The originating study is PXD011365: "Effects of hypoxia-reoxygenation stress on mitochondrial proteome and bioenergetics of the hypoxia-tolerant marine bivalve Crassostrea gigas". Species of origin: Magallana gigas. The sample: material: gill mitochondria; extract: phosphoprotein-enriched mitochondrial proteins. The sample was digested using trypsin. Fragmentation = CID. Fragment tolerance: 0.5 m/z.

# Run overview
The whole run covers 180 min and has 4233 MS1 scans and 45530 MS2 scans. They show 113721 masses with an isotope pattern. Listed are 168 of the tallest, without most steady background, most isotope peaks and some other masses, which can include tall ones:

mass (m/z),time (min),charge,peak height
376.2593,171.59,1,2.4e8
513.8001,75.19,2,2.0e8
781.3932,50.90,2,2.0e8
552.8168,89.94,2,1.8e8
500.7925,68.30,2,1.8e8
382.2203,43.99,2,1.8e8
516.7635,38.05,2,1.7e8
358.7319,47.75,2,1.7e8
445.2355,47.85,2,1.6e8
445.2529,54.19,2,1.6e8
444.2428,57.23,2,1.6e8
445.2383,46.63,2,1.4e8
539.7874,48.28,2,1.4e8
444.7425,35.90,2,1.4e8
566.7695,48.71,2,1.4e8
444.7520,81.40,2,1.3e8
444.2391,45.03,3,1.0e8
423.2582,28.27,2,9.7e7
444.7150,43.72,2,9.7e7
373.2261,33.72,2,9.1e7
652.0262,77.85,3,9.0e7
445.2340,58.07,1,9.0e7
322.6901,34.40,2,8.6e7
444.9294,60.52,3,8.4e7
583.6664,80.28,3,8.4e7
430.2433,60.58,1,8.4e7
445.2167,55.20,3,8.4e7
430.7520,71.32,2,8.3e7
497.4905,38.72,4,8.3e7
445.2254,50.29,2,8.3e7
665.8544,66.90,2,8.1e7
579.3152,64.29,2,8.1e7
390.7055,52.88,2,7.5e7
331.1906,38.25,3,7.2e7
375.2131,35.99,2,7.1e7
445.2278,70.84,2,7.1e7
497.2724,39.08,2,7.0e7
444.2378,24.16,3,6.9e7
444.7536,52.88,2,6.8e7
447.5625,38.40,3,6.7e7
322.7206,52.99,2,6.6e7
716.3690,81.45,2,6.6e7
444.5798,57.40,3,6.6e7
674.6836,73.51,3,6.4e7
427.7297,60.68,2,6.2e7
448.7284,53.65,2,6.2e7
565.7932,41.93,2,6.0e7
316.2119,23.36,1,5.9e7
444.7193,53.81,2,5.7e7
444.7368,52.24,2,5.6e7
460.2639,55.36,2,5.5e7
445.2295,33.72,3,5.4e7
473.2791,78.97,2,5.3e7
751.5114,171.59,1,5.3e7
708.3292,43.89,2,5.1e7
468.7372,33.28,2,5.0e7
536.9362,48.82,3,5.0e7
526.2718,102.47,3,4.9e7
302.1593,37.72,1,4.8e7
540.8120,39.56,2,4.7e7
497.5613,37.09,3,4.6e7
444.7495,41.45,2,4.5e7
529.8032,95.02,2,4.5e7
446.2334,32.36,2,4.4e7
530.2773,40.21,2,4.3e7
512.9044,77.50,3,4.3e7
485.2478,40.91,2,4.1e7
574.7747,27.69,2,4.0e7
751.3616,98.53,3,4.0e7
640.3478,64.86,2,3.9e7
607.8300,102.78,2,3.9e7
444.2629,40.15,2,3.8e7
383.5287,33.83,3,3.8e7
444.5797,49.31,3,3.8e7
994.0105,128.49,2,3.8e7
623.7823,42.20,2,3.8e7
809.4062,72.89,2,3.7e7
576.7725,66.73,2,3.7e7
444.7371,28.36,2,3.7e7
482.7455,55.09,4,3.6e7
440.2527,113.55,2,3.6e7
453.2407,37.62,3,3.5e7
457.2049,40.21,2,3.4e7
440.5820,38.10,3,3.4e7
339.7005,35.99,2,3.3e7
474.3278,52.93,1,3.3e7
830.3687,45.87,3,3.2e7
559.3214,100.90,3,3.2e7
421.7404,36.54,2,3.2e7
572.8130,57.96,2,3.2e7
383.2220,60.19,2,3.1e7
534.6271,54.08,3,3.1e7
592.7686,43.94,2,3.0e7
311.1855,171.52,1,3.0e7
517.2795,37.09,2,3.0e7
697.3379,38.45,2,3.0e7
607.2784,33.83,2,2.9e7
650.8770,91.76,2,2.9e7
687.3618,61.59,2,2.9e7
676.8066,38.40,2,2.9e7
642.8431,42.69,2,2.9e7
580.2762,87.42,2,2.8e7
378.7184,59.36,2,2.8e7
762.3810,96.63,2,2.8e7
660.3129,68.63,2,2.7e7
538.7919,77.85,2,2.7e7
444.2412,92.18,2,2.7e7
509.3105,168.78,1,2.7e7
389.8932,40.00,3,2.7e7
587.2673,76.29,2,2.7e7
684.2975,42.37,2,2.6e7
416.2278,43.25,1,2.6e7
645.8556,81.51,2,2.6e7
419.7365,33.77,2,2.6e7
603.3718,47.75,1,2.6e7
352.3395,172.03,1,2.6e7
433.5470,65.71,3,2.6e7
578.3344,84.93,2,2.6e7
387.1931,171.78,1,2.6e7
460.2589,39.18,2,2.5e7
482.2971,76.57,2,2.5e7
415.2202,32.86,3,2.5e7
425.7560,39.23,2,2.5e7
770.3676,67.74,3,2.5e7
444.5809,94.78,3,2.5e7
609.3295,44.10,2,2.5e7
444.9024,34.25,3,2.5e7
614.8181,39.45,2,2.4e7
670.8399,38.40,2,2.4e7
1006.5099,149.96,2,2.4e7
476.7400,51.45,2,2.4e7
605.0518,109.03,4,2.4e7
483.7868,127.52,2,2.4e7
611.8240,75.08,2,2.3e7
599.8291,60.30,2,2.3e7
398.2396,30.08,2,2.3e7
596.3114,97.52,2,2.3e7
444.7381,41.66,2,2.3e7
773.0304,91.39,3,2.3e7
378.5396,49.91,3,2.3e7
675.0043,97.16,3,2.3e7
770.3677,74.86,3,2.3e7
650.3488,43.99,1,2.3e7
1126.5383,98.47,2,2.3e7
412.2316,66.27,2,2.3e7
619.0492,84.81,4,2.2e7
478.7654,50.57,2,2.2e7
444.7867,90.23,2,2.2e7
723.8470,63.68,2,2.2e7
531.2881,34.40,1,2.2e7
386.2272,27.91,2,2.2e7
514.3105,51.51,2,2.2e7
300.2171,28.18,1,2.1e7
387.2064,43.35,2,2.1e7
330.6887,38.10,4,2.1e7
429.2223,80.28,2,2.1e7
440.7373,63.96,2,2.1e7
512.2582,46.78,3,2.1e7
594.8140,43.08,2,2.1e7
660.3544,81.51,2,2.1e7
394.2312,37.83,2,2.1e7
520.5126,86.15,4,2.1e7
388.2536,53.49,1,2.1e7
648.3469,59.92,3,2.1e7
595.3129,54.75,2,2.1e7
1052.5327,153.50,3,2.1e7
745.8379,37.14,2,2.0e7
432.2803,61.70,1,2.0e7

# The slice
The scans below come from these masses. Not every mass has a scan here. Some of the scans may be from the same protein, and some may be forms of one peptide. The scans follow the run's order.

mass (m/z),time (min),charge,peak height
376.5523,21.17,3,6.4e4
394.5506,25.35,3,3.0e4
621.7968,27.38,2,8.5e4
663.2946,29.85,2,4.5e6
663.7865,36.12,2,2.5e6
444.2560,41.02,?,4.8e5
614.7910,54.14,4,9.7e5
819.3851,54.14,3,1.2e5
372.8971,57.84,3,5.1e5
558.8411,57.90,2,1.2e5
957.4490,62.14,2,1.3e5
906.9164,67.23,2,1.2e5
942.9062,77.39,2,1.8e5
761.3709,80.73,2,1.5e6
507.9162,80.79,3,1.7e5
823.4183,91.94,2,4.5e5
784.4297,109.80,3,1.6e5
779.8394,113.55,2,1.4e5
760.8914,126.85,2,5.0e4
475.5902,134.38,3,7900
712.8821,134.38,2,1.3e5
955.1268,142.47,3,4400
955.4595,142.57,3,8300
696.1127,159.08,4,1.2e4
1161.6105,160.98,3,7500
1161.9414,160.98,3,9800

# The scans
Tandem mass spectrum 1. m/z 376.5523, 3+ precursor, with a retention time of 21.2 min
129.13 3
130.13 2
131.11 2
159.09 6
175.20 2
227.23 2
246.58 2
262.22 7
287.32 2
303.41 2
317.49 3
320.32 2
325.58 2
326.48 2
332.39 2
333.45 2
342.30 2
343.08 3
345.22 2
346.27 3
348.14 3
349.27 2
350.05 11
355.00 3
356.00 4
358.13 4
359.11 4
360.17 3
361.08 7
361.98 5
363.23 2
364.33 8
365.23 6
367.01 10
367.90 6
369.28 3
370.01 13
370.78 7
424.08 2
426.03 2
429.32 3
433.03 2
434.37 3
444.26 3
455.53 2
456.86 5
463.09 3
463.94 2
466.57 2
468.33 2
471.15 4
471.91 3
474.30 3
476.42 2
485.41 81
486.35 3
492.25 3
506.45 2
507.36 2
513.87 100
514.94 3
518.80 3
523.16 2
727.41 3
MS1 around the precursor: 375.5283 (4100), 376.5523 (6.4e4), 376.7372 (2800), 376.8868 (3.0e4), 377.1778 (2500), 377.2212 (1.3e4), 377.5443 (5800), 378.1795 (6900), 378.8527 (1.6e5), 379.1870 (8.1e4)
Matched peaks: 444.26 (y4) | 727.41 (y7 +PGE) | 364.33 (y7++) | 456.86 (y9++ +GK) | 485.41 (y10++ +G) | 513.87 (y11++ +G) | 159.09 (b2 +TG) | 370.01 (b9-NH3++)
Peptide: TGGGKPGEAILK (very high, 99%)

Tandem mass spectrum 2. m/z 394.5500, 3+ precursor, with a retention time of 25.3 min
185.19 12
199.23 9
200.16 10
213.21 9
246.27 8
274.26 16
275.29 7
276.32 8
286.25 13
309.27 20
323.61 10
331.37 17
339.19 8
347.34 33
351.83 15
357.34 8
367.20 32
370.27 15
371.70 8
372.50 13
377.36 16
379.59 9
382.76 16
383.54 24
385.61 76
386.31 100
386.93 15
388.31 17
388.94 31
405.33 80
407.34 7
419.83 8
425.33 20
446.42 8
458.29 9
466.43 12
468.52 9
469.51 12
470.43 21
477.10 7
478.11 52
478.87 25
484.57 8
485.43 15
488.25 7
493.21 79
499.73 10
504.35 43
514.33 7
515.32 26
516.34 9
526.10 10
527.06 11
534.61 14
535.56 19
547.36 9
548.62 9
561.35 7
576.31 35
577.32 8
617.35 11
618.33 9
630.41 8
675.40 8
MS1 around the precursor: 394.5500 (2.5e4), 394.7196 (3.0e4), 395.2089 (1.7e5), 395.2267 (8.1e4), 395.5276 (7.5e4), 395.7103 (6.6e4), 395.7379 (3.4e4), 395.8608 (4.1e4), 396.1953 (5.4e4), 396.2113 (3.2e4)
Matched peaks: nothing assigned
Peptide: unidentified

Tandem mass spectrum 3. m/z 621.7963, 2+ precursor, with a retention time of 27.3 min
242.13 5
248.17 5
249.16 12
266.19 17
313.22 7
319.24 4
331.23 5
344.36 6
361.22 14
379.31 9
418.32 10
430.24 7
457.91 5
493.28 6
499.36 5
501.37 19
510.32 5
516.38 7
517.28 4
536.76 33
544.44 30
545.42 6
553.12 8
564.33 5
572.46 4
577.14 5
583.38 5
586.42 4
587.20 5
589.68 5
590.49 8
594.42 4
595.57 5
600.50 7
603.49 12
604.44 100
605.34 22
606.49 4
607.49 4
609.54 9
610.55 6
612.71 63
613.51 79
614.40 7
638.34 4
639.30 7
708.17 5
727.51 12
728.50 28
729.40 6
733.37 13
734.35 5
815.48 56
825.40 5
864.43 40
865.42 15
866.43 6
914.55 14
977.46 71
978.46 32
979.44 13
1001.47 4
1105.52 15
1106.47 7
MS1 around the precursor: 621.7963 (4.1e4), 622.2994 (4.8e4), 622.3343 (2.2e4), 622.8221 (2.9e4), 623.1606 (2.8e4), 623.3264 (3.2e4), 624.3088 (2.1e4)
Matched peaks: 319.24 (y3 +SGR) | 418.32 (y4 +V) | 604.44 (y6 +GE) | 733.37 (y7 +E) | 864.43 (y8 +M) | 977.46 (y9 +I) | 1105.52 (y10 +Q) | 266.19 (b2 +HQ) | 379.31 (b3 +I) | 510.32 (b4 +M) | 639.30 (b5 +E) | 825.40 (b7 +GE) | 586.42 (y6-H2O) | 544.44 (y10-H2O++) | 248.17 (b2-H2O) | 249.16 (b2-NH3) | 361.22 (b3-H2O) | 493.28 (b4-NH3) | 612.71 (p-H2O++) | 605.34 (y6 M+1) | 734.35 (y7 M+1) | 865.42 (y8 M+1) | 978.46 (y9 M+1) | 1106.47 (y10 M+1)
Peptide: HQIMEGEVSGR (very high, 99%)

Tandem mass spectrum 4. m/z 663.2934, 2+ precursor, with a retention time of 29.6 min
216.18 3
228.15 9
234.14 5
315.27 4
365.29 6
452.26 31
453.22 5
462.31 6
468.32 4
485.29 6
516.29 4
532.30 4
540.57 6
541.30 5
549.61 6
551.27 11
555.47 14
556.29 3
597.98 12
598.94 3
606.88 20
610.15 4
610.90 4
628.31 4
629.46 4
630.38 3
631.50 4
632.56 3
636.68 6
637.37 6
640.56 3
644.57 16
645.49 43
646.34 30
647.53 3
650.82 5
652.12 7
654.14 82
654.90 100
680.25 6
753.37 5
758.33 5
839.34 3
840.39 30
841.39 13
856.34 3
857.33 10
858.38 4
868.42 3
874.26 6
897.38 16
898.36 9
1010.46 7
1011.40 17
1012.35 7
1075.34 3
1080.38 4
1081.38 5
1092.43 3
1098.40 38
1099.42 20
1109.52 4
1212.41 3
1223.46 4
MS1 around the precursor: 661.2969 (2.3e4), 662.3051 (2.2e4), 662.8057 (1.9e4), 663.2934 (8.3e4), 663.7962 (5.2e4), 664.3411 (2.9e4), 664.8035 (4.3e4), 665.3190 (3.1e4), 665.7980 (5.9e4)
Matched peaks: 234.14 (y2 +SK) | 365.29 (y3 +M) | 452.26 (y4 +S) | 551.27 (y5 +V) | 680.25 (y6 +E) | 840.39 (y7 +C[Carbamidomethyl]) | 897.38 (y8 +G) | 1011.40 (y9 +N) | 1098.40 (y10 +S) | 1212.41 (y11 +N) | 606.88 (y11++) | 228.15 (b2 +IN) | 315.27 (b3 +S) | 874.26 (b8) | 1092.43 (b10 +SM) | 216.18 (y2-H2O) | 1080.38 (y10-H2O) | 1081.38 (y10-NH3) | 597.98 (y11-H2O++) | 468.32 (b5-H2O) | 628.31 (b6-H2O) | 758.33 (b7-NH3) | 856.34 (b8-H2O) | 857.33 (b8-NH3) | 1075.34 (b10-NH3) | 654.14 (p-H2O++) | 453.22 (y4 M+1) | 841.39 (y7 M+1) | 858.38 (b8-NH3 M+1) | 898.36 (y8 M+1) | 1012.35 (y9 M+1) | 1099.42 (y10 M+1)
Peptide: INSNGC[Carbamidomethyl]EVSMSK (very high, 99%)

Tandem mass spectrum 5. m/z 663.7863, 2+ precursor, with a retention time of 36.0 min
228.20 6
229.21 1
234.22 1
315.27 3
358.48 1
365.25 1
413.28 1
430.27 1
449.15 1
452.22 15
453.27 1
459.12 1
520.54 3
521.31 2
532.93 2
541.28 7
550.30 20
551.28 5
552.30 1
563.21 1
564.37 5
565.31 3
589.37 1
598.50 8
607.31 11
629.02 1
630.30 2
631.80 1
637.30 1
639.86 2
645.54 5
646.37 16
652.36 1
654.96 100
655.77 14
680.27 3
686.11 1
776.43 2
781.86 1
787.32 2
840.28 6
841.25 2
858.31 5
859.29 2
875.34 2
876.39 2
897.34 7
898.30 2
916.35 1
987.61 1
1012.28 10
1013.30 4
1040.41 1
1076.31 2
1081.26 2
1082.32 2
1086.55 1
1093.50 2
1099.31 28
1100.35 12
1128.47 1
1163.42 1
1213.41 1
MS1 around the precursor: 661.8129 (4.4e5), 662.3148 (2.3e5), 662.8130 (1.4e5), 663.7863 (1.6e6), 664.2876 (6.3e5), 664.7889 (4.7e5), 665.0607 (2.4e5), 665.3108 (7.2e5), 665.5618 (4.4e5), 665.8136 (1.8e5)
Relative to scan 4, this peptide measures about 0.99 Da heavier. The peaks in common include that scan's b2, b3, y4, y5, y6, y7, y8 and y11++.
Matched peaks: 452.22 (y4) | 551.28 (y5 +V) | 680.27 (y6 +E) | 840.28 (y7 +C[Carbamidomethyl]) | 897.34 (y8 +G) | 1012.28 (y9 +N[Deamidated]) | 1099.31 (y10 +S) | 550.30 (y10++) | 607.31 (y11++ +N) | 228.20 (b2 +IN) | 315.27 (b3 +S) | 875.34 (b8) | 1081.26 (y10-H2O) | 541.28 (y10-H2O++) | 598.50 (y11-H2O++) | 858.31 (b8-NH3) | 654.96 (p-H2O++) | 453.27 (y4 M+1) | 552.30 (y5 M+1) | 841.25 (y7 M+1) | 859.29 (b8-NH3 M+1) | 876.39 (b8 M+1) | 898.30 (y8 M+1) | 1013.30 (y9 M+1) | 1082.32 (y10-H2O M+1) | 1100.35 (y10 M+1)
Peptide: INSN[Deamidated]GC[Carbamidomethyl]EVSMSK (very high, 99%)

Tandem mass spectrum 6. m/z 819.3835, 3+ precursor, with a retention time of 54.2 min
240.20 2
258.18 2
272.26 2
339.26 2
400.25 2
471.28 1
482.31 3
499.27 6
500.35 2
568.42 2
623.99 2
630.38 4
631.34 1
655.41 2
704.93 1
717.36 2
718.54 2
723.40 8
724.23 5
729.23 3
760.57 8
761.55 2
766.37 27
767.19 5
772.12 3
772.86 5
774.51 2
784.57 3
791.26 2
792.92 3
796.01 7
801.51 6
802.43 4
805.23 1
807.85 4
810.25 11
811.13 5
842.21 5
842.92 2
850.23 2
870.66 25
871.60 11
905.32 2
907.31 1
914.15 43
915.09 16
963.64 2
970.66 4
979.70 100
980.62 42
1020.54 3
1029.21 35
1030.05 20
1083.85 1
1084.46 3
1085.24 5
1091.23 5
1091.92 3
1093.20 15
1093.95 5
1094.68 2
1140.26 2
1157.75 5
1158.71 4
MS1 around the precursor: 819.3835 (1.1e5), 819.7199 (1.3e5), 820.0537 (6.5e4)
Matched peaks: 842.21 (y13++) | 870.66 (y14++ +G) | 914.15 (y15++ +S) | 979.70 (y16++ +M) | 1029.21 (y17++ +V) | 1093.20 (y18++ +Q) | 1157.75 (y19++ +E) | 400.25 (b4) | 499.27 (b5 +V) | 630.38 (b6 +M) | 717.36 (b7 +S) | 1091.23 (b19++) | 482.31 (b5-NH3) | 723.40 (y18-H2O+++ or y18-NH3+++) | 766.37 (y19-H2O+++ or y19-NH3+++) | 500.35 (b5 M+1) | 631.34 (b6 M+1)
Peptide: AAEQVMSGYC[Carbamidomethyl]IQQAEKEKEEK (very high, 99%)

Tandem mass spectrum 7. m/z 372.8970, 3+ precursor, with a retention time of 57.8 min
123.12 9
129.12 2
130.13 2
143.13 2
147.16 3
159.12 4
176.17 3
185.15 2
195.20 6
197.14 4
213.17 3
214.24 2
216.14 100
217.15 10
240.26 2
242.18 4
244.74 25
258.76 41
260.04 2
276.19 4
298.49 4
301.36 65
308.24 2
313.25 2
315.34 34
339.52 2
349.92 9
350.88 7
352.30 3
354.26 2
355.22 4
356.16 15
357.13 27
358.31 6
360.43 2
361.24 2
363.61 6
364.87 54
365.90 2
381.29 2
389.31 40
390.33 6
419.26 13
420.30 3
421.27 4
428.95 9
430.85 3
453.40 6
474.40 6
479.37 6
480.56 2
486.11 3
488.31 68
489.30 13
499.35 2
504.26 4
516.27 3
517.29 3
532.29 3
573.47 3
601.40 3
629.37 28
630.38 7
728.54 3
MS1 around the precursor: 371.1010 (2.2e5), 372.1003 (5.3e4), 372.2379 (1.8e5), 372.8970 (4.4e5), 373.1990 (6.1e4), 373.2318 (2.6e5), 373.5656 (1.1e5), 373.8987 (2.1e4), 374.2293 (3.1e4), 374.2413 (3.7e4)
Matched peaks: 147.16 (y1 +K) | 276.19 (y2 +E) | 389.31 (y3 +I) | 488.31 (y4 +V) | 244.74 (y4++) | 601.40 (y5 +I) | 301.36 (y5++) | 349.92 (y6++ +P) | 419.26 (b3 +YRV) | 516.27 (b4 +P) | 258.76 (b4++) | 629.37 (b5 +I) | 315.34 (b5++) | 728.54 (b6 +V) | 364.87 (b6++) | 421.27 (b7++ +I) | 356.16 (b6-H2O++ or b6-NH3++) | 390.33 (y3 M+1) | 420.30 (b3 M+1) | 489.30 (y4 M+1) | 630.38 (b5 M+1)
Peptide: YRVPIVIEK (very high, 99%)

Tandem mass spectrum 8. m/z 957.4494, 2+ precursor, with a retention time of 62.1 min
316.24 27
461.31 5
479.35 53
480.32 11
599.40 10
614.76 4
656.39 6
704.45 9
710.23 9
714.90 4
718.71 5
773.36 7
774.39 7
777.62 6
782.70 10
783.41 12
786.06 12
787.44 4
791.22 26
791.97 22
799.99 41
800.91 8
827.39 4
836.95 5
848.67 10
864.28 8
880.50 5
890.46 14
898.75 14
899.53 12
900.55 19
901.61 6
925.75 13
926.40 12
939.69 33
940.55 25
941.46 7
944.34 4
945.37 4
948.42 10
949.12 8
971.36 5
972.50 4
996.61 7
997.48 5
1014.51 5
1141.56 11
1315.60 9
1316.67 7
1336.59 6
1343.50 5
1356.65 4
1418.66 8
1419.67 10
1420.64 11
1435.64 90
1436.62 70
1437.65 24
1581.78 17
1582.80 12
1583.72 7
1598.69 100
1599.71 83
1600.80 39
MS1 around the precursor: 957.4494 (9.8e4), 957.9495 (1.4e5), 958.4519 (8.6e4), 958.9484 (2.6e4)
Matched peaks: 316.24 (y3 +PTV) | 479.35 (y4 +Y) | 900.55 (y8) | 971.36 (y9 +A) | 1141.56 (y11 +GI) | 1315.60 (y12 +C[Propionamide]) | 599.40 (b5) | 773.36 (b6 +C[Propionamide]) | 1014.51 (b9 +GIA) | 1336.59 (b12 +NHA) | 1435.64 (b13 +V) | 1598.69 (b14 +Y) | 799.99 (b14++) | 848.67 (b15++ +P) | 461.31 (y4-H2O) | 827.39 (y15-H2O++) | 926.40 (b8-NH3) | 996.61 (b9-H2O) | 1418.66 (b13-NH3) | 1581.78 (b14-NH3) | 948.42 (p-H2O++) | 480.32 (y4 M+1) | 901.61 (y8 M+1) | 1316.67 (y12 M+1) | 1436.62 (b13 M+1) | 1582.80 (b14-NH3 M+1) | 1599.71 (b14 M+1)
Peptide: NQNNQC[Propionamide]GIANHAVYPTV (moderate, 70%)

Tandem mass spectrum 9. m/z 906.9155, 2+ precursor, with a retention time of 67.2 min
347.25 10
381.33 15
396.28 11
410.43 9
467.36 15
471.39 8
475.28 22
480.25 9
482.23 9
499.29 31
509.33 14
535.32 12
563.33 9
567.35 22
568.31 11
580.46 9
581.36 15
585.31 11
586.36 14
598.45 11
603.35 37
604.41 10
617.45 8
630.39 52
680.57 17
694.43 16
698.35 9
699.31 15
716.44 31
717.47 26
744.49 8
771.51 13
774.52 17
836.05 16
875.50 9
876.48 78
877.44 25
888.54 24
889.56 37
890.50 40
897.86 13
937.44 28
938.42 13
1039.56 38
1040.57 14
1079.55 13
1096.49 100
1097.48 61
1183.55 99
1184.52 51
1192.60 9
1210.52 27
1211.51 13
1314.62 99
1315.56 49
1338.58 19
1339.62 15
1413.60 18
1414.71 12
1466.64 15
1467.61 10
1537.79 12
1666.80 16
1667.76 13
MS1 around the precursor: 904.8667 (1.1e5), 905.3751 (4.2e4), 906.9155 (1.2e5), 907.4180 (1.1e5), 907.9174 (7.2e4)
Against scan 6, the neutral mass is about 643.31 Da lighter. Shared peaks include that scan's b5 and b6. Moved by the same mass, divided by the ion's charge: that scan's y18++ to 771.51 (y13++ here), y19++ to 836.05 (y14++ here).
Matched peaks: 347.25 (y3 +AEK) | 475.28 (y4 +Q) | 603.35 (y5 +Q) | 716.44 (y6 +I) | 876.48 (y7 +C[Carbamidomethyl]) | 1039.56 (y8 +Y) | 1096.49 (y9 +G) | 1183.55 (y10 +S) | 1314.62 (y11 +M) | 1413.60 (y12 +V) | 771.51 (y13++ +Q) | 836.05 (y14++ +E) | 499.29 (b5) | 630.39 (b6 +M) | 774.52 (b8 +SG) | 937.44 (b9 +Y) | 1210.52 (b11 +C[Carbamidomethyl]I) | 1338.58 (b12 +Q) | 1466.64 (b13 +Q) | 1537.79 (b14 +A) | 1666.80 (b15 +E) | 585.31 (y5-H2O) | 586.36 (y5-NH3) | 482.23 (b5-NH3) | 699.31 (b7-H2O) | 1192.60 (b11-H2O) | 471.39 (a5) | 698.35 (y6-H2O or y12-H2O++) | 1079.55 (y9-NH3 or b10-H2O) | 897.86 (p-H2O++) | 604.41 (y5 M+1) | 877.44 (y7 M+1) | 938.42 (b9 M+1) | 1040.57 (y8 M+1) | 1184.52 (y10 M+1) | 1211.51 (b11 M+1) | 1315.56 (y11 M+1) | 1339.62 (b12 M+1) | 1414.71 (y12 M+1) | 1467.61 (b13 M+1) | 1667.76 (b15 M+1)
Peptide: AAEQVMSGYC[Carbamidomethyl]IQQAEK (very high, 99%)

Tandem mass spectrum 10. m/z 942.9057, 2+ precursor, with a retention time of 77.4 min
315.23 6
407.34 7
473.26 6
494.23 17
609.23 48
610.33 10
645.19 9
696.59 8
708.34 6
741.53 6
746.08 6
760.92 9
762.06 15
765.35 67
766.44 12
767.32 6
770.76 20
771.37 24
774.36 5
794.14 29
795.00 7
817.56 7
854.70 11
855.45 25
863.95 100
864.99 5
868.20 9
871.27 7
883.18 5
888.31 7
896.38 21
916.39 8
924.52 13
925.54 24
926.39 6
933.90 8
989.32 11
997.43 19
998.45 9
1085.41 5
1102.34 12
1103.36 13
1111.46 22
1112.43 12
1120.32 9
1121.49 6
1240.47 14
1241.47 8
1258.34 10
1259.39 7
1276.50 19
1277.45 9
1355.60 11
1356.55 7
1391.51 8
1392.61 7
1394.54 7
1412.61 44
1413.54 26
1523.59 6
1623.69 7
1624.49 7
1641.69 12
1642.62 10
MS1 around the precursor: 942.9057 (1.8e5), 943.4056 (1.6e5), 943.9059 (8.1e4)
Matched peaks: 407.34 (y3 +YPK) | 494.23 (y4 +S) | 609.23 (y5 +N[Deamidated]) | 708.34 (y6 +V) | 765.35 (y7 +G) | 896.38 (y8 +M) | 997.43 (y9 +T) | 1111.46 (y10 +N) | 1240.47 (y11 +E) | 1355.60 (y12 +D) | 1412.61 (y13 +G) | 770.76 (y14++ +Q) | 863.95 (y15++ +W) | 473.26 (b4) | 645.19 (b6 +GD) | 774.36 (b7 +E) | 888.31 (b8 +N) | 989.32 (b9 +T) | 1120.32 (b10 +M) | 1276.50 (b12 +GV) | 1391.51 (b13 +N[Deamidated]) | 1641.69 (b15 +SY) | 1394.54 (y13-H2O) | 1523.59 (y14-NH3) | 871.27 (b8-NH3) | 1102.34 (b10-H2O) | 1103.36 (b10-NH3) | 1623.69 (b15-H2O) | 933.90 (p-H2O++) | 610.33 (y5 M+1) | 766.44 (y7 M+1) | 998.45 (y9 M+1) | 1112.43 (y10 M+1) | 1121.49 (b10 M+1) | 1241.47 (y11 M+1) | 1277.45 (b12 M+1) | 1356.55 (y12 M+1) | 1392.61 (b13 M+1) | 1413.54 (y13 M+1) | 1624.49 (b15-H2O M+1) | 1642.62 (b15 M+1)
Peptide: SAWQGDENTMGVN[Deamidated]SYPK (very high, 99%)

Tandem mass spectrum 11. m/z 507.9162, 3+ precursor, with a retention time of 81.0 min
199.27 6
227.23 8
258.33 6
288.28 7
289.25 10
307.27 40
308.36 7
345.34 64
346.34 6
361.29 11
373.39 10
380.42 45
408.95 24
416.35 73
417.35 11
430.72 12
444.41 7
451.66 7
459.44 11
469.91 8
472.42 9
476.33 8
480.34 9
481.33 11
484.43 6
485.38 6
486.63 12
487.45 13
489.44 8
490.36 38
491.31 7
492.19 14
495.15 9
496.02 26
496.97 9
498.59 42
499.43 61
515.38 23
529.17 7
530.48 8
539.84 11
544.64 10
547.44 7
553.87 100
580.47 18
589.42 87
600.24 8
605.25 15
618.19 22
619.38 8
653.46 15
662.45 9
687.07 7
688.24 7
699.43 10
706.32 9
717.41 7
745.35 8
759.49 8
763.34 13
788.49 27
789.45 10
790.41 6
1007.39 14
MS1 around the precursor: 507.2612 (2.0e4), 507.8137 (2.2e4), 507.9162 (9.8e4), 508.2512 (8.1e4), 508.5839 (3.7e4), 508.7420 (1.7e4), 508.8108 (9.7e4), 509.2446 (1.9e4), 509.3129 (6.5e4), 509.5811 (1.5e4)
Matched peaks: 288.28 (y2 +LR) | 345.34 (y3 +G) | 416.35 (y4 +A) | 515.38 (y5 +V) | 258.33 (y5++) | 662.45 (y6 +F) | 759.49 (y7 +P) | 380.42 (y7++) | 408.95 (y8++ +G) | 459.44 (y9++ +T) | 476.33 (b4) | 605.25 (b5 +E) | 706.32 (b6 +T) | 763.34 (b7 +G) | 430.72 (b8++ +P) | 1007.39 (b9 +F) | 553.87 (b10++ +V) | 589.42 (b11++ +A) | 687.07 (y13-H2O++) | 688.24 (b6-H2O) | 745.35 (b7-H2O) | 373.39 (b7-H2O++) | 580.47 (b11-H2O++) | 417.35 (y4 M+1)
Peptide: MTNEETGPFVAGLR (very high, 99%)

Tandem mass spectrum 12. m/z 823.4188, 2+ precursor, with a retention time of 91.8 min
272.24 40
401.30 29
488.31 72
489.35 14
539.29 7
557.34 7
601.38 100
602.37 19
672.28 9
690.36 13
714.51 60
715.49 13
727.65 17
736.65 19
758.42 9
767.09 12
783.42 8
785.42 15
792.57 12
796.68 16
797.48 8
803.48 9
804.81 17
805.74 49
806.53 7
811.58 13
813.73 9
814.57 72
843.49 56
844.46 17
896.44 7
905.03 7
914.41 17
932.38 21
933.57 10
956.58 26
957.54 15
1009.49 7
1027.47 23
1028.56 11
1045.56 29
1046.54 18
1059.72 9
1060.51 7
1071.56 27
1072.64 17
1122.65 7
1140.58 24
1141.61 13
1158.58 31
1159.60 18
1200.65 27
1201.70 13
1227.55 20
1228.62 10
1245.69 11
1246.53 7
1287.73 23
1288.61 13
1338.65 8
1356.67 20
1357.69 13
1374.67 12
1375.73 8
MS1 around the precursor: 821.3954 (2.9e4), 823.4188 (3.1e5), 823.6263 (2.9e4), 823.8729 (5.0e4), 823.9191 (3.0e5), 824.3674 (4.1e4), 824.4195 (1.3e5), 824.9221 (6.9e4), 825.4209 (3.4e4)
Matched peaks: 272.24 (y2 +PR) | 401.30 (y3 +E) | 488.31 (y4 +S) | 601.38 (y5 +L) | 714.51 (y6 +I) | 843.49 (y7 +E) | 956.58 (y8 +L) | 1071.56 (y9 +D) | 1200.65 (y10 +E) | 1287.73 (y11 +S) | 690.36 (b7) | 803.48 (b8 +L) | 932.38 (b9 +E) | 1045.56 (b10 +I) | 1158.58 (b11 +L) | 1245.69 (b12 +S) | 1374.67 (b13 +E) | 557.34 (b6-H2O) | 672.28 (b7-H2O) | 785.42 (b8-H2O) | 914.41 (b9-H2O) | 1027.47 (b10-H2O) | 1140.58 (b11-H2O) | 1227.55 (b12-H2O) | 1356.67 (b13-H2O) | 814.57 (p-H2O++) | 489.35 (y4 M+1) | 602.37 (y5 M+1) | 715.49 (y6 M+1) | 844.46 (y7 M+1) | 933.57 (b9 M+1) | 957.54 (y8 M+1) | 1028.56 (b10-H2O M+1) | 1046.54 (b10 M+1) | 1072.64 (y9 M+1) | 1141.61 (b11-H2O M+1) | 1159.60 (b11 M+1) | 1201.70 (y10 M+1) | 1228.62 (b12-H2O M+1) | 1246.53 (b12 M+1) | 1288.61 (y11 M+1) | 1357.69 (b13-H2O M+1) | 1375.73 (b13 M+1)
Peptide: VGTTSEDLEILSEPR (very high, 99%)

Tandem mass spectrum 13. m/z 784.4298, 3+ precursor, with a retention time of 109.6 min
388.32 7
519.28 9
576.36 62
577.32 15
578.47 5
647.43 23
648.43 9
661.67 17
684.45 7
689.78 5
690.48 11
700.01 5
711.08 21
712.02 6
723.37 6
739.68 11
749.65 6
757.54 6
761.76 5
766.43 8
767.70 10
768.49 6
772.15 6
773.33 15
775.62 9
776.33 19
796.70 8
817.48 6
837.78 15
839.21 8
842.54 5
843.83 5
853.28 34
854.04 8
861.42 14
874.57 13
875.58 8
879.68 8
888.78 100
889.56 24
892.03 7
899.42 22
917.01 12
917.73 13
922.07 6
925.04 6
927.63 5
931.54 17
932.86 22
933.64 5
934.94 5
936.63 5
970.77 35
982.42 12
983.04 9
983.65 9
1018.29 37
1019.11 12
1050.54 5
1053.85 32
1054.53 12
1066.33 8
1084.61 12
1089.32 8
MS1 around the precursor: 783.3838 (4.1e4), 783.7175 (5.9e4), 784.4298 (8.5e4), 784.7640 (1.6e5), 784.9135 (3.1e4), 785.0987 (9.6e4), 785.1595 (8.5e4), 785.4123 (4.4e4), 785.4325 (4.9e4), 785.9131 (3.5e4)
Matched peaks: 388.32 (y4) | 519.28 (y5 +M) | 576.36 (y6 +G) | 647.43 (y7 +A) | 817.48 (y9 +GL) | 874.57 (y10 +G) | 931.54 (y11 +G) | 690.48 (y22+++) | 684.45 (b7) | 661.67 (b13++) | 711.08 (b14++ +V) | 739.68 (b15++ +G) | 796.70 (b17++ +GG) | 853.28 (b18++ +L) | 888.78 (b19++ +A) | 917.01 (b20++ +G) | 1018.29 (b22++ +MA) | 1053.85 (b23++ +A) | 1089.32 (b24++ +A) | 577.32 (y6 M+1) | 648.43 (y7 M+1) | 875.58 (y10 M+1)
Peptide: VSPGLETPKDVVVVGGGLAGMAAAR (very high, 99%)

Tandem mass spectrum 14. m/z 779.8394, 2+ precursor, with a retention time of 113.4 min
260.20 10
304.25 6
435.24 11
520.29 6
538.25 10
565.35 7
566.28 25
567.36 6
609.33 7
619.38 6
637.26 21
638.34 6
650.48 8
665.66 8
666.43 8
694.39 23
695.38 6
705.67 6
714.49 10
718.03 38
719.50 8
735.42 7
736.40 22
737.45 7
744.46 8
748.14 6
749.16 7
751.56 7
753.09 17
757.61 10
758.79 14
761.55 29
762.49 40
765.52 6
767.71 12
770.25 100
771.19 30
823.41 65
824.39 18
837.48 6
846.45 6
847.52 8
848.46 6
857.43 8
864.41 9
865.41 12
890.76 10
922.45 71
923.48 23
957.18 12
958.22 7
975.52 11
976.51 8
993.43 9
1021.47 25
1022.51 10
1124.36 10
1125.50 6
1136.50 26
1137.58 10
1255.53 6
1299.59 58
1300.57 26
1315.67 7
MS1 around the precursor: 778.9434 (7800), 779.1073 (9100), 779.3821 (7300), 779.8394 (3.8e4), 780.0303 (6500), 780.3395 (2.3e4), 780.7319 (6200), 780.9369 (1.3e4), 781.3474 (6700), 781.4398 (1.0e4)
Matched peaks: 304.25 (y2 +ER) | 435.24 (y3 +M) | 566.28 (y4 +M) | 694.39 (y5 +Q) | 823.41 (y6 +E) | 922.45 (y7 +V) | 1021.47 (y8 +V) | 1136.50 (y9 +D) | 1299.59 (y10 +Y) | 650.48 (y10++) | 714.49 (y11++ +Q) | 260.20 (b2 +MQ) | 538.25 (b4 +YD) | 637.26 (b5 +V) | 736.40 (b6 +V) | 865.41 (b7 +E) | 993.43 (b8 +Q) | 1124.36 (b9 +M) | 1255.53 (b10 +M) | 520.29 (b4-H2O) | 619.38 (b5-H2O) | 975.52 (b8-H2O) | 609.33 (a5) | 837.48 (a7) | 567.36 (y4 M+1) | 638.34 (b5 M+1) | 695.38 (y5 M+1) | 737.45 (b6 M+1) | 824.39 (y6 M+1) | 923.48 (y7 M+1) | 1022.51 (y8 M+1) | 1125.50 (b9 M+1) | 1137.58 (y9 M+1) | 1300.57 (y10 M+1)
Peptide: MQYDVVEQMMER (very high, 99%)

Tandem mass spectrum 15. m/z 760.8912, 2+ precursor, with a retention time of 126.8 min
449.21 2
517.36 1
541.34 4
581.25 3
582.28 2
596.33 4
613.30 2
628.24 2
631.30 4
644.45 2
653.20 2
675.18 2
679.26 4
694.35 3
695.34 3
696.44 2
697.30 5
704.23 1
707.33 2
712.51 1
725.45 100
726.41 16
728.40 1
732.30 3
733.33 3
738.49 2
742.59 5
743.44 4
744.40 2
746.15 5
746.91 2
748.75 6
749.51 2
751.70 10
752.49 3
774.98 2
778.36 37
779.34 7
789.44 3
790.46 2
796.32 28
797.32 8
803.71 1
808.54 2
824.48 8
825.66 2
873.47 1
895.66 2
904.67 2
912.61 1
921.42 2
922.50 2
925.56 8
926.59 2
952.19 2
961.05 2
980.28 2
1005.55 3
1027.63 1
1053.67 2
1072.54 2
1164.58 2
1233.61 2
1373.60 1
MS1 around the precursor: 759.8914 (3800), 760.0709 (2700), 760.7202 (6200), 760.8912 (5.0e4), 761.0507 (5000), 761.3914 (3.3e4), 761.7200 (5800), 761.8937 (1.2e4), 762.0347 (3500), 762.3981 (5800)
Matched peaks: 541.34 (y5) | 628.24 (y6 +S) | 725.45 (y7 +P) | 824.48 (y8 +V) | 925.56 (y9 +T) | 1072.54 (y10 +F) | 449.21 (b4) | 596.33 (b5 +F) | 697.30 (b6 +T) | 796.32 (b7 +V) | 1233.61 (b12) | 679.26 (b6-H2O) | 778.36 (b7-H2O) | 751.70 (p-H2O++) | 726.41 (y7 M+1) | 797.32 (b7 M+1) | 825.66 (y8 M+1) | 926.59 (y9 M+1)
Peptide: DAFDFTVPSPGVIR (very high, 99%)

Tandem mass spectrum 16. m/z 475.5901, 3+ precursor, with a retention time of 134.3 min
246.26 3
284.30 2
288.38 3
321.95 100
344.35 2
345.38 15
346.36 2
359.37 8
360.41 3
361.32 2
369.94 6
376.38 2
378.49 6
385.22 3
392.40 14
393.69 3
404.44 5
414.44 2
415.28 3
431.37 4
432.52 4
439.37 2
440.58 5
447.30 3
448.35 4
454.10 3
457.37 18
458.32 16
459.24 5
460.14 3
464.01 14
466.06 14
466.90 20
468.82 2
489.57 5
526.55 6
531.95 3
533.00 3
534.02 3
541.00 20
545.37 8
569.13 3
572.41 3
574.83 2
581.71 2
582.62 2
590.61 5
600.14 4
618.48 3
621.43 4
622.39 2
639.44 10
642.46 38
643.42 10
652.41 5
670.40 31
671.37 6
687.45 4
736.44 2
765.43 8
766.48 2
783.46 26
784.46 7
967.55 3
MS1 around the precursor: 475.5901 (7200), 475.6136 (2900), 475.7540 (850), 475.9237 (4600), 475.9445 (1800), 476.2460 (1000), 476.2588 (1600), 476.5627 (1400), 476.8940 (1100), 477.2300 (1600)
Matched peaks: 359.37 (y3 +AIR) | 545.37 (y4 +W) | 642.46 (y5 +P) | 321.95 (y5++) | 574.83 (y9++) | 670.40 (b5) | 783.46 (b6 +L) | 392.40 (b6++) | 652.41 (b5-H2O) | 765.43 (b6-H2O) | 360.41 (y3 M+1) | 643.42 (y5 M+1) | 671.37 (b5 M+1) | 766.48 (b6-H2O M+1) | 784.46 (b6 M+1)
Peptide: YLETYLPWAIR (very high, 99%)

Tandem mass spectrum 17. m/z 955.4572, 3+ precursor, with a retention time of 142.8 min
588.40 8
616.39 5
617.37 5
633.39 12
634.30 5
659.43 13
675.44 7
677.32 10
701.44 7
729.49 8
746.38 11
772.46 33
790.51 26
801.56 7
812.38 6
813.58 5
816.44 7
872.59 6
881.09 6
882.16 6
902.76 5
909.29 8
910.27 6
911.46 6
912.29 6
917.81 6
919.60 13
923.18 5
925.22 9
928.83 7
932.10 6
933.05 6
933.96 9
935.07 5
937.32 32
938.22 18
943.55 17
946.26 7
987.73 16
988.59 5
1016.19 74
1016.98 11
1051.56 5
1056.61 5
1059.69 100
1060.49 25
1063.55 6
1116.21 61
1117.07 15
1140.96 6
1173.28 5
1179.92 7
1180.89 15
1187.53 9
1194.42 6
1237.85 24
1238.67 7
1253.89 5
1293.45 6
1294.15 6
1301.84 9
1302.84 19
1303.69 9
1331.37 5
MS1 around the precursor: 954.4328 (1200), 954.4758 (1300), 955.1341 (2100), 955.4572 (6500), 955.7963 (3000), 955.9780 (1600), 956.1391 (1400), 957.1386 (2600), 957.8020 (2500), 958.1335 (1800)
Matched peaks: 812.38 (y8) | 925.22 (y9 +I) | 675.44 (y13++) | 987.73 (y19++) | 1016.19 (y20++ +G) | 1059.69 (y21++ +S) | 1116.21 (y22++ +I) | 1180.89 (y23++ +E) | 1302.84 (y25++ +EN[Deamidated]) | 729.49 (b6-H2O) | 1187.53 (b22++ or b11-NH3) | 1237.85 (y24++ or b23++)
Peptide: IFEN[Deamidated]EISGPESIVVDGDHIYTGTADGK (moderate, 65%) or IFENEISGPESIVVDGDHIYTGTADGK selected as M+1 (very low, 5%)
Either deamidation, or the instrument picked a heavier isotope.

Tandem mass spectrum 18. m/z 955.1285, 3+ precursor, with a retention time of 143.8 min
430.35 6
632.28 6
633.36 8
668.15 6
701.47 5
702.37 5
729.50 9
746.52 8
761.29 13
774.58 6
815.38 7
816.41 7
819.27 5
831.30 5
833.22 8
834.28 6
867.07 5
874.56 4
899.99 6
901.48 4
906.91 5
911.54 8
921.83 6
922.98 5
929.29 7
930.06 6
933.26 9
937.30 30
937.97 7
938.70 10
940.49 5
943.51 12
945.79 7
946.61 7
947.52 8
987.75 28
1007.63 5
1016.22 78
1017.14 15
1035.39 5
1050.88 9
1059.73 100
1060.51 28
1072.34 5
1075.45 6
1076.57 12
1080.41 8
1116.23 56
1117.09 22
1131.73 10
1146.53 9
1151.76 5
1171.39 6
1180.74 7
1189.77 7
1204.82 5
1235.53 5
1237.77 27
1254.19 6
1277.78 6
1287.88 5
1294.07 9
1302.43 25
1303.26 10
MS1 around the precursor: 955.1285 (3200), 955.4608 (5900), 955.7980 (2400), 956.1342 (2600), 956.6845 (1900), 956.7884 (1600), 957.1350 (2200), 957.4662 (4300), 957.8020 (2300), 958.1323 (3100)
Matched peaks: 774.58 (y15++) | 874.56 (y17++ +SI) | 938.70 (y18++ +E) | 987.75 (y19++ +P) | 1016.22 (y20++ +G) | 1059.73 (y21++ +S) | 1116.23 (y22++ +I) | 1180.74 (y23++ +E) | 1302.43 (y25++ +EN) | 633.36 (b5) | 746.52 (b6 +I) | 833.22 (b7 +S) | 901.48 (b17++) | 632.28 (y7-NH3) | 816.41 (b7-NH3) | 1237.77 (y24++ or b23++)
Peptide: IFENEISGPESIVVDGDHIYTGTADGK (high, 90%)

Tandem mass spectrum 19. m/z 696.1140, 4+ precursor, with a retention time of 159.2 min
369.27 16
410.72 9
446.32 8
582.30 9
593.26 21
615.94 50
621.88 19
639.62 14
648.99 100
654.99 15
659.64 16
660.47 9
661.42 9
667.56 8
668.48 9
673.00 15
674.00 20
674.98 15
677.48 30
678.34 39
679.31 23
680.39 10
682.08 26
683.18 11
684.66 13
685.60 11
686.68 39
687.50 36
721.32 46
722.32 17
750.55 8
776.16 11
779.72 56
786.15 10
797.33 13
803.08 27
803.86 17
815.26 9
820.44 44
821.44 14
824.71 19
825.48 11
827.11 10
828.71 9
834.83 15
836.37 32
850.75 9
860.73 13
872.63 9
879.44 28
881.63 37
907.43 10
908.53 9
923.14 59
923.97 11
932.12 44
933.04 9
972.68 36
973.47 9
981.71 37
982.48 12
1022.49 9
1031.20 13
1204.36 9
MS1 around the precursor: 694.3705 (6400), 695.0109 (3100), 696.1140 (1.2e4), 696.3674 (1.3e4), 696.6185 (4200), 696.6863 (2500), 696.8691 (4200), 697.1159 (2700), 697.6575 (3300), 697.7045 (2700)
Matched peaks: 446.32 (y4) | 593.26 (y5 +M[Oxidation]) | 721.32 (y6 +Q) | 820.44 (y7 +V) | 881.63 (b15++) | 932.12 (b16++ +T) | 981.71 (b17++ +V) | 1031.20 (b18++ +V) | 779.72 (b20+++ +QM[Oxidation]) | 1204.36 (b21++ +A) | 836.37 (b22+++ +V) | 923.14 (b16-H2O++) | 972.68 (b17-H2O++) | 722.32 (y6 M+1) | 821.44 (y7 M+1)
Peptide: VYTAEETKHIFSELLTVVQM[Oxidation]AVEK (high, 90%)

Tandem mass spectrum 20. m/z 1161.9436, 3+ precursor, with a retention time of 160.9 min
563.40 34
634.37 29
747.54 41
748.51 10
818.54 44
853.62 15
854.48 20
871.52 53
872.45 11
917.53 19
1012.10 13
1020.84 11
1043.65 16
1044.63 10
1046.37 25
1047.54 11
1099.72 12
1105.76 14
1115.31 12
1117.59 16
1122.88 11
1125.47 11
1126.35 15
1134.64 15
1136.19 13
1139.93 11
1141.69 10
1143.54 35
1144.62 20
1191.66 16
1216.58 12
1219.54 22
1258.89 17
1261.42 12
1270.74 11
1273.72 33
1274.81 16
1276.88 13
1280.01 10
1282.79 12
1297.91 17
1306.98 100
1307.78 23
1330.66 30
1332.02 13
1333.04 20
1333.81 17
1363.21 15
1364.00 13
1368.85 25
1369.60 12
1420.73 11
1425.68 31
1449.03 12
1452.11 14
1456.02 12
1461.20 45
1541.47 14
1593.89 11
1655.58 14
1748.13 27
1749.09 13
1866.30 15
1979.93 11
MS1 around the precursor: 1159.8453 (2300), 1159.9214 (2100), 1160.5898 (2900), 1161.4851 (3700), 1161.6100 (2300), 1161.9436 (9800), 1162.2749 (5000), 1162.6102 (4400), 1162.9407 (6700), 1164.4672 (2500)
Matched peaks: 563.40 (y4) | 634.37 (y5 +A) | 747.54 (y6 +L) | 818.54 (y7 +A) | 1046.37 (y9 +EV) | 1216.58 (y11 +GL) | 1273.72 (y12 +G) | 1330.66 (y13 +G) | 1306.98 (y26++) | 1363.21 (y27++ +L) | 1420.73 (y28++ +N) | 1456.02 (y29++ +A) | 871.52 (b9) | 1099.72 (b11 +PM) | 1020.84 (b21++) | 1105.76 (b23++ +LG) | 1219.54 (b26++ +GGL) | 1368.85 (b29++ +EVA) | 1425.68 (b30++ +L) | 1461.20 (b31++ +A) | 1141.69 (y10-H2O) | 1297.91 (y26-H2O++) | 853.62 (b9-H2O) | 854.48 (b9-NH3) | 1452.11 (b31-H2O++) | 917.53 (y8 or y18++) | 748.51 (y6 M+1) | 872.45 (b9 M+1) | 1047.54 (y9 M+1) | 1274.81 (y12 M+1)
Peptide: ASVSEVANLPMPVVAAIDGFALGGGLEVALAC[Carbamidomethyl]DIR selected as M+1 (low, 60%) or ASVSEVAN[Deamidated]LPMPVVAAIDGFALGGGLEVALAC[Carbamidomethyl]DIR (very low, 30%)
Either deamidation, or the instrument picked a heavier isotope.

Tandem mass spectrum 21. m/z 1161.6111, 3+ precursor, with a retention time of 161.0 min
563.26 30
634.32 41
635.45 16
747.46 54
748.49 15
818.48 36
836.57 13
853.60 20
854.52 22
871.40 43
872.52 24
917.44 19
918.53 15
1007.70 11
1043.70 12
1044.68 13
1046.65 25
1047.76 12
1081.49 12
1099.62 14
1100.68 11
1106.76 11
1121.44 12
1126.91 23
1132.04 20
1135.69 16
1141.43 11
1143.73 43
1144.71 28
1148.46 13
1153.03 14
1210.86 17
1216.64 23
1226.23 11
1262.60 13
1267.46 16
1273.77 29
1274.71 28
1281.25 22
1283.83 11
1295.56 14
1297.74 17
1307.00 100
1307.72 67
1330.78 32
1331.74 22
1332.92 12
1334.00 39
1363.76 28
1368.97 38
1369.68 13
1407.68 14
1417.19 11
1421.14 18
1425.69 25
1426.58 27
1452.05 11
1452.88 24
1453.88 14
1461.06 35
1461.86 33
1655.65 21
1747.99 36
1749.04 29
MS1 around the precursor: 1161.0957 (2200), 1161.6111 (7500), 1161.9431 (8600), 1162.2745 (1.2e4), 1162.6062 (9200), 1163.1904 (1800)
Matched peaks: 563.26 (y4) | 634.32 (y5 +A) | 747.46 (y6 +L) | 818.48 (y7 +A) | 1046.65 (y9 +EV) | 1216.64 (y11 +GL) | 1273.77 (y12 +G) | 1330.78 (y13 +G) | 1307.00 (y26++) | 871.40 (b9) | 1099.62 (b11 +PM) | 1283.83 (b27++) | 1368.97 (b29++ +VA) | 1461.06 (b31++ +LA) | 1297.74 (y26-H2O++) | 853.60 (b9-H2O) | 854.52 (b9-NH3) | 1452.05 (b31-H2O++) | 917.44 (y18++ or y8) | 635.45 (y5 M+1) | 748.49 (y6 M+1) | 872.52 (b9 M+1) | 1047.76 (y9 M+1) | 1100.68 (b11 M+1) | 1274.71 (y12 M+1) | 1331.74 (y13 M+1)
Peptide: ASVSEVANLPMPVVAAIDGFALGGGLEVALAC[Carbamidomethyl]DIR (high, 90%)

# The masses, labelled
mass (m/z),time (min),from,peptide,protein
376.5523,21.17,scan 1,TGGGKPGEAILK,UspA domain-containing protein (A0A8W8M299)
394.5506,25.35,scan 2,unassigned,-
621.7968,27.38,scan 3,HQIMEGEVSGR,Strictosidine synthase conserved region domain-containing protein (A0A8W8HP00)
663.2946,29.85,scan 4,INSNGC[Carbamidomethyl]EVSMSK,"Complement component 1 Q subcomponent-binding protein, mitochondrial (K1PX73)"
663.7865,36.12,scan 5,INSN[Deamidated]GC[Carbamidomethyl]EVSMSK,"Complement component 1 Q subcomponent-binding protein, mitochondrial (K1PX73)"
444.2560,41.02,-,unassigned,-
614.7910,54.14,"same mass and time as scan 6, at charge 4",AAEQVMSGYC[Carbamidomethyl]IQQAEKEKEEK,Amine oxidase domain-containing protein (A0A8W8NMS1)
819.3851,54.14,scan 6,AAEQVMSGYC[Carbamidomethyl]IQQAEKEKEEK,Amine oxidase domain-containing protein (A0A8W8NMS1)
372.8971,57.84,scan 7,YRVPIVIEK,ATP-dependent Clp protease proteolytic subunit (A0A8W8NZ67)
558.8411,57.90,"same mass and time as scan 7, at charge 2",YRVPIVIEK,ATP-dependent Clp protease proteolytic subunit (A0A8W8NZ67)
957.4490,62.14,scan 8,NQNNQC[Propionamide]GIANHAVYPTV (uncertain),"Cathepsin L (A0A8W8LAT2), if the peptide is right"
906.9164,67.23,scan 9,AAEQVMSGYC[Carbamidomethyl]IQQAEK,Amine oxidase domain-containing protein (A0A8W8NMS1)
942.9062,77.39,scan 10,SAWQGDENTMGVN[Deamidated]SYPK,Amine oxidase domain-containing protein (A0A8W8NMS1)
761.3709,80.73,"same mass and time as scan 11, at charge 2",MTNEETGPFVAGLR,"Methylglutaconyl-CoA hydratase, mitochondrial (A0A8W8M0Q4)"
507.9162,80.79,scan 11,MTNEETGPFVAGLR,"Methylglutaconyl-CoA hydratase, mitochondrial (A0A8W8M0Q4)"
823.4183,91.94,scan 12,VGTTSEDLEILSEPR,Amine oxidase domain-containing protein (A0A8W8NMS1)
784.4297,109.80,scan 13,VSPGLETPKDVVVVGGGLAGMAAAR,Amine oxidase domain-containing protein (A0A8W8NMS1)
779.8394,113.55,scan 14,MQYDVVEQMMER,ATP-dependent Clp protease proteolytic subunit (A0A8W8NZ67)
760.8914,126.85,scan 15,DAFDFTVPSPGVIR,UspA domain-containing protein (A0A8W8M299)
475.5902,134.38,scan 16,YLETYLPWAIR,"Ubiquinone biosynthesis protein COQ4 homolog, mitochondrial (A0A8W8L859)"
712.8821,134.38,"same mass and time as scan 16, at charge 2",YLETYLPWAIR,"Ubiquinone biosynthesis protein COQ4 homolog, mitochondrial (A0A8W8L859)"
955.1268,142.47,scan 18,IFENEISGPESIVVDGDHIYTGTADGK,Strictosidine synthase conserved region domain-containing protein (A0A8W8HP00)
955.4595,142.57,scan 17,IFEN[Deamidated]EISGPESIVVDGDHIYTGTADGK (uncertain),"Strictosidine synthase conserved region domain-containing protein (A0A8W8HP00), if the peptide is right"
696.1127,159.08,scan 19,VYTAEETKHIFSELLTVVQM[Oxidation]AVEK,Amine oxidase domain-containing protein (A0A8W8NMS1)
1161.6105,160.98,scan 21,ASVSEVANLPMPVVAAIDGFALGGGLEVALAC[Carbamidomethyl]DIR,"Methylglutaconyl-CoA hydratase, mitochondrial (A0A8W8M0Q4)"
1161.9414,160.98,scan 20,ASVSEVANLPMPVVAAIDGFALGGGLEVALAC[Carbamidomethyl]DIR selected as M+1 (uncertain),"Methylglutaconyl-CoA hydratase, mitochondrial (A0A8W8M0Q4)"

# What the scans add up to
- Scans 1 and 15: 2 peptides of UspA domain-containing protein (A0A8W8M299, Magallana gigas). These scans cover residues 77-90 and 122-133 of its 178 residues.
- Scans 3 and 18: 2 peptides of Strictosidine synthase conserved region domain-containing protein (A0A8W8HP00, Magallana gigas). These scans cover residues 117-143 and 250-260 of its 443 residues. Scan 17 may belong here too.
- Scans 6, 9, 10, 12, 13 and 19: 6 peptides of Amine oxidase domain-containing protein (A0A8W8NMS1, Magallana gigas). These scans cover residues 28-52, 133-156, 415-446 and 475-495 of its 561 residues.
- Scans 7 and 14: 2 peptides of ATP-dependent Clp protease proteolytic subunit (A0A8W8NZ67, Magallana gigas). These scans cover residues 25-33 and 183-194 of its 224 residues.
- Scans 11, 20 and 21: 2 peptides of Methylglutaconyl-CoA hydratase, mitochondrial (A0A8W8M0Q4, Magallana gigas). These scans cover residues 115-163 of its 305 residues.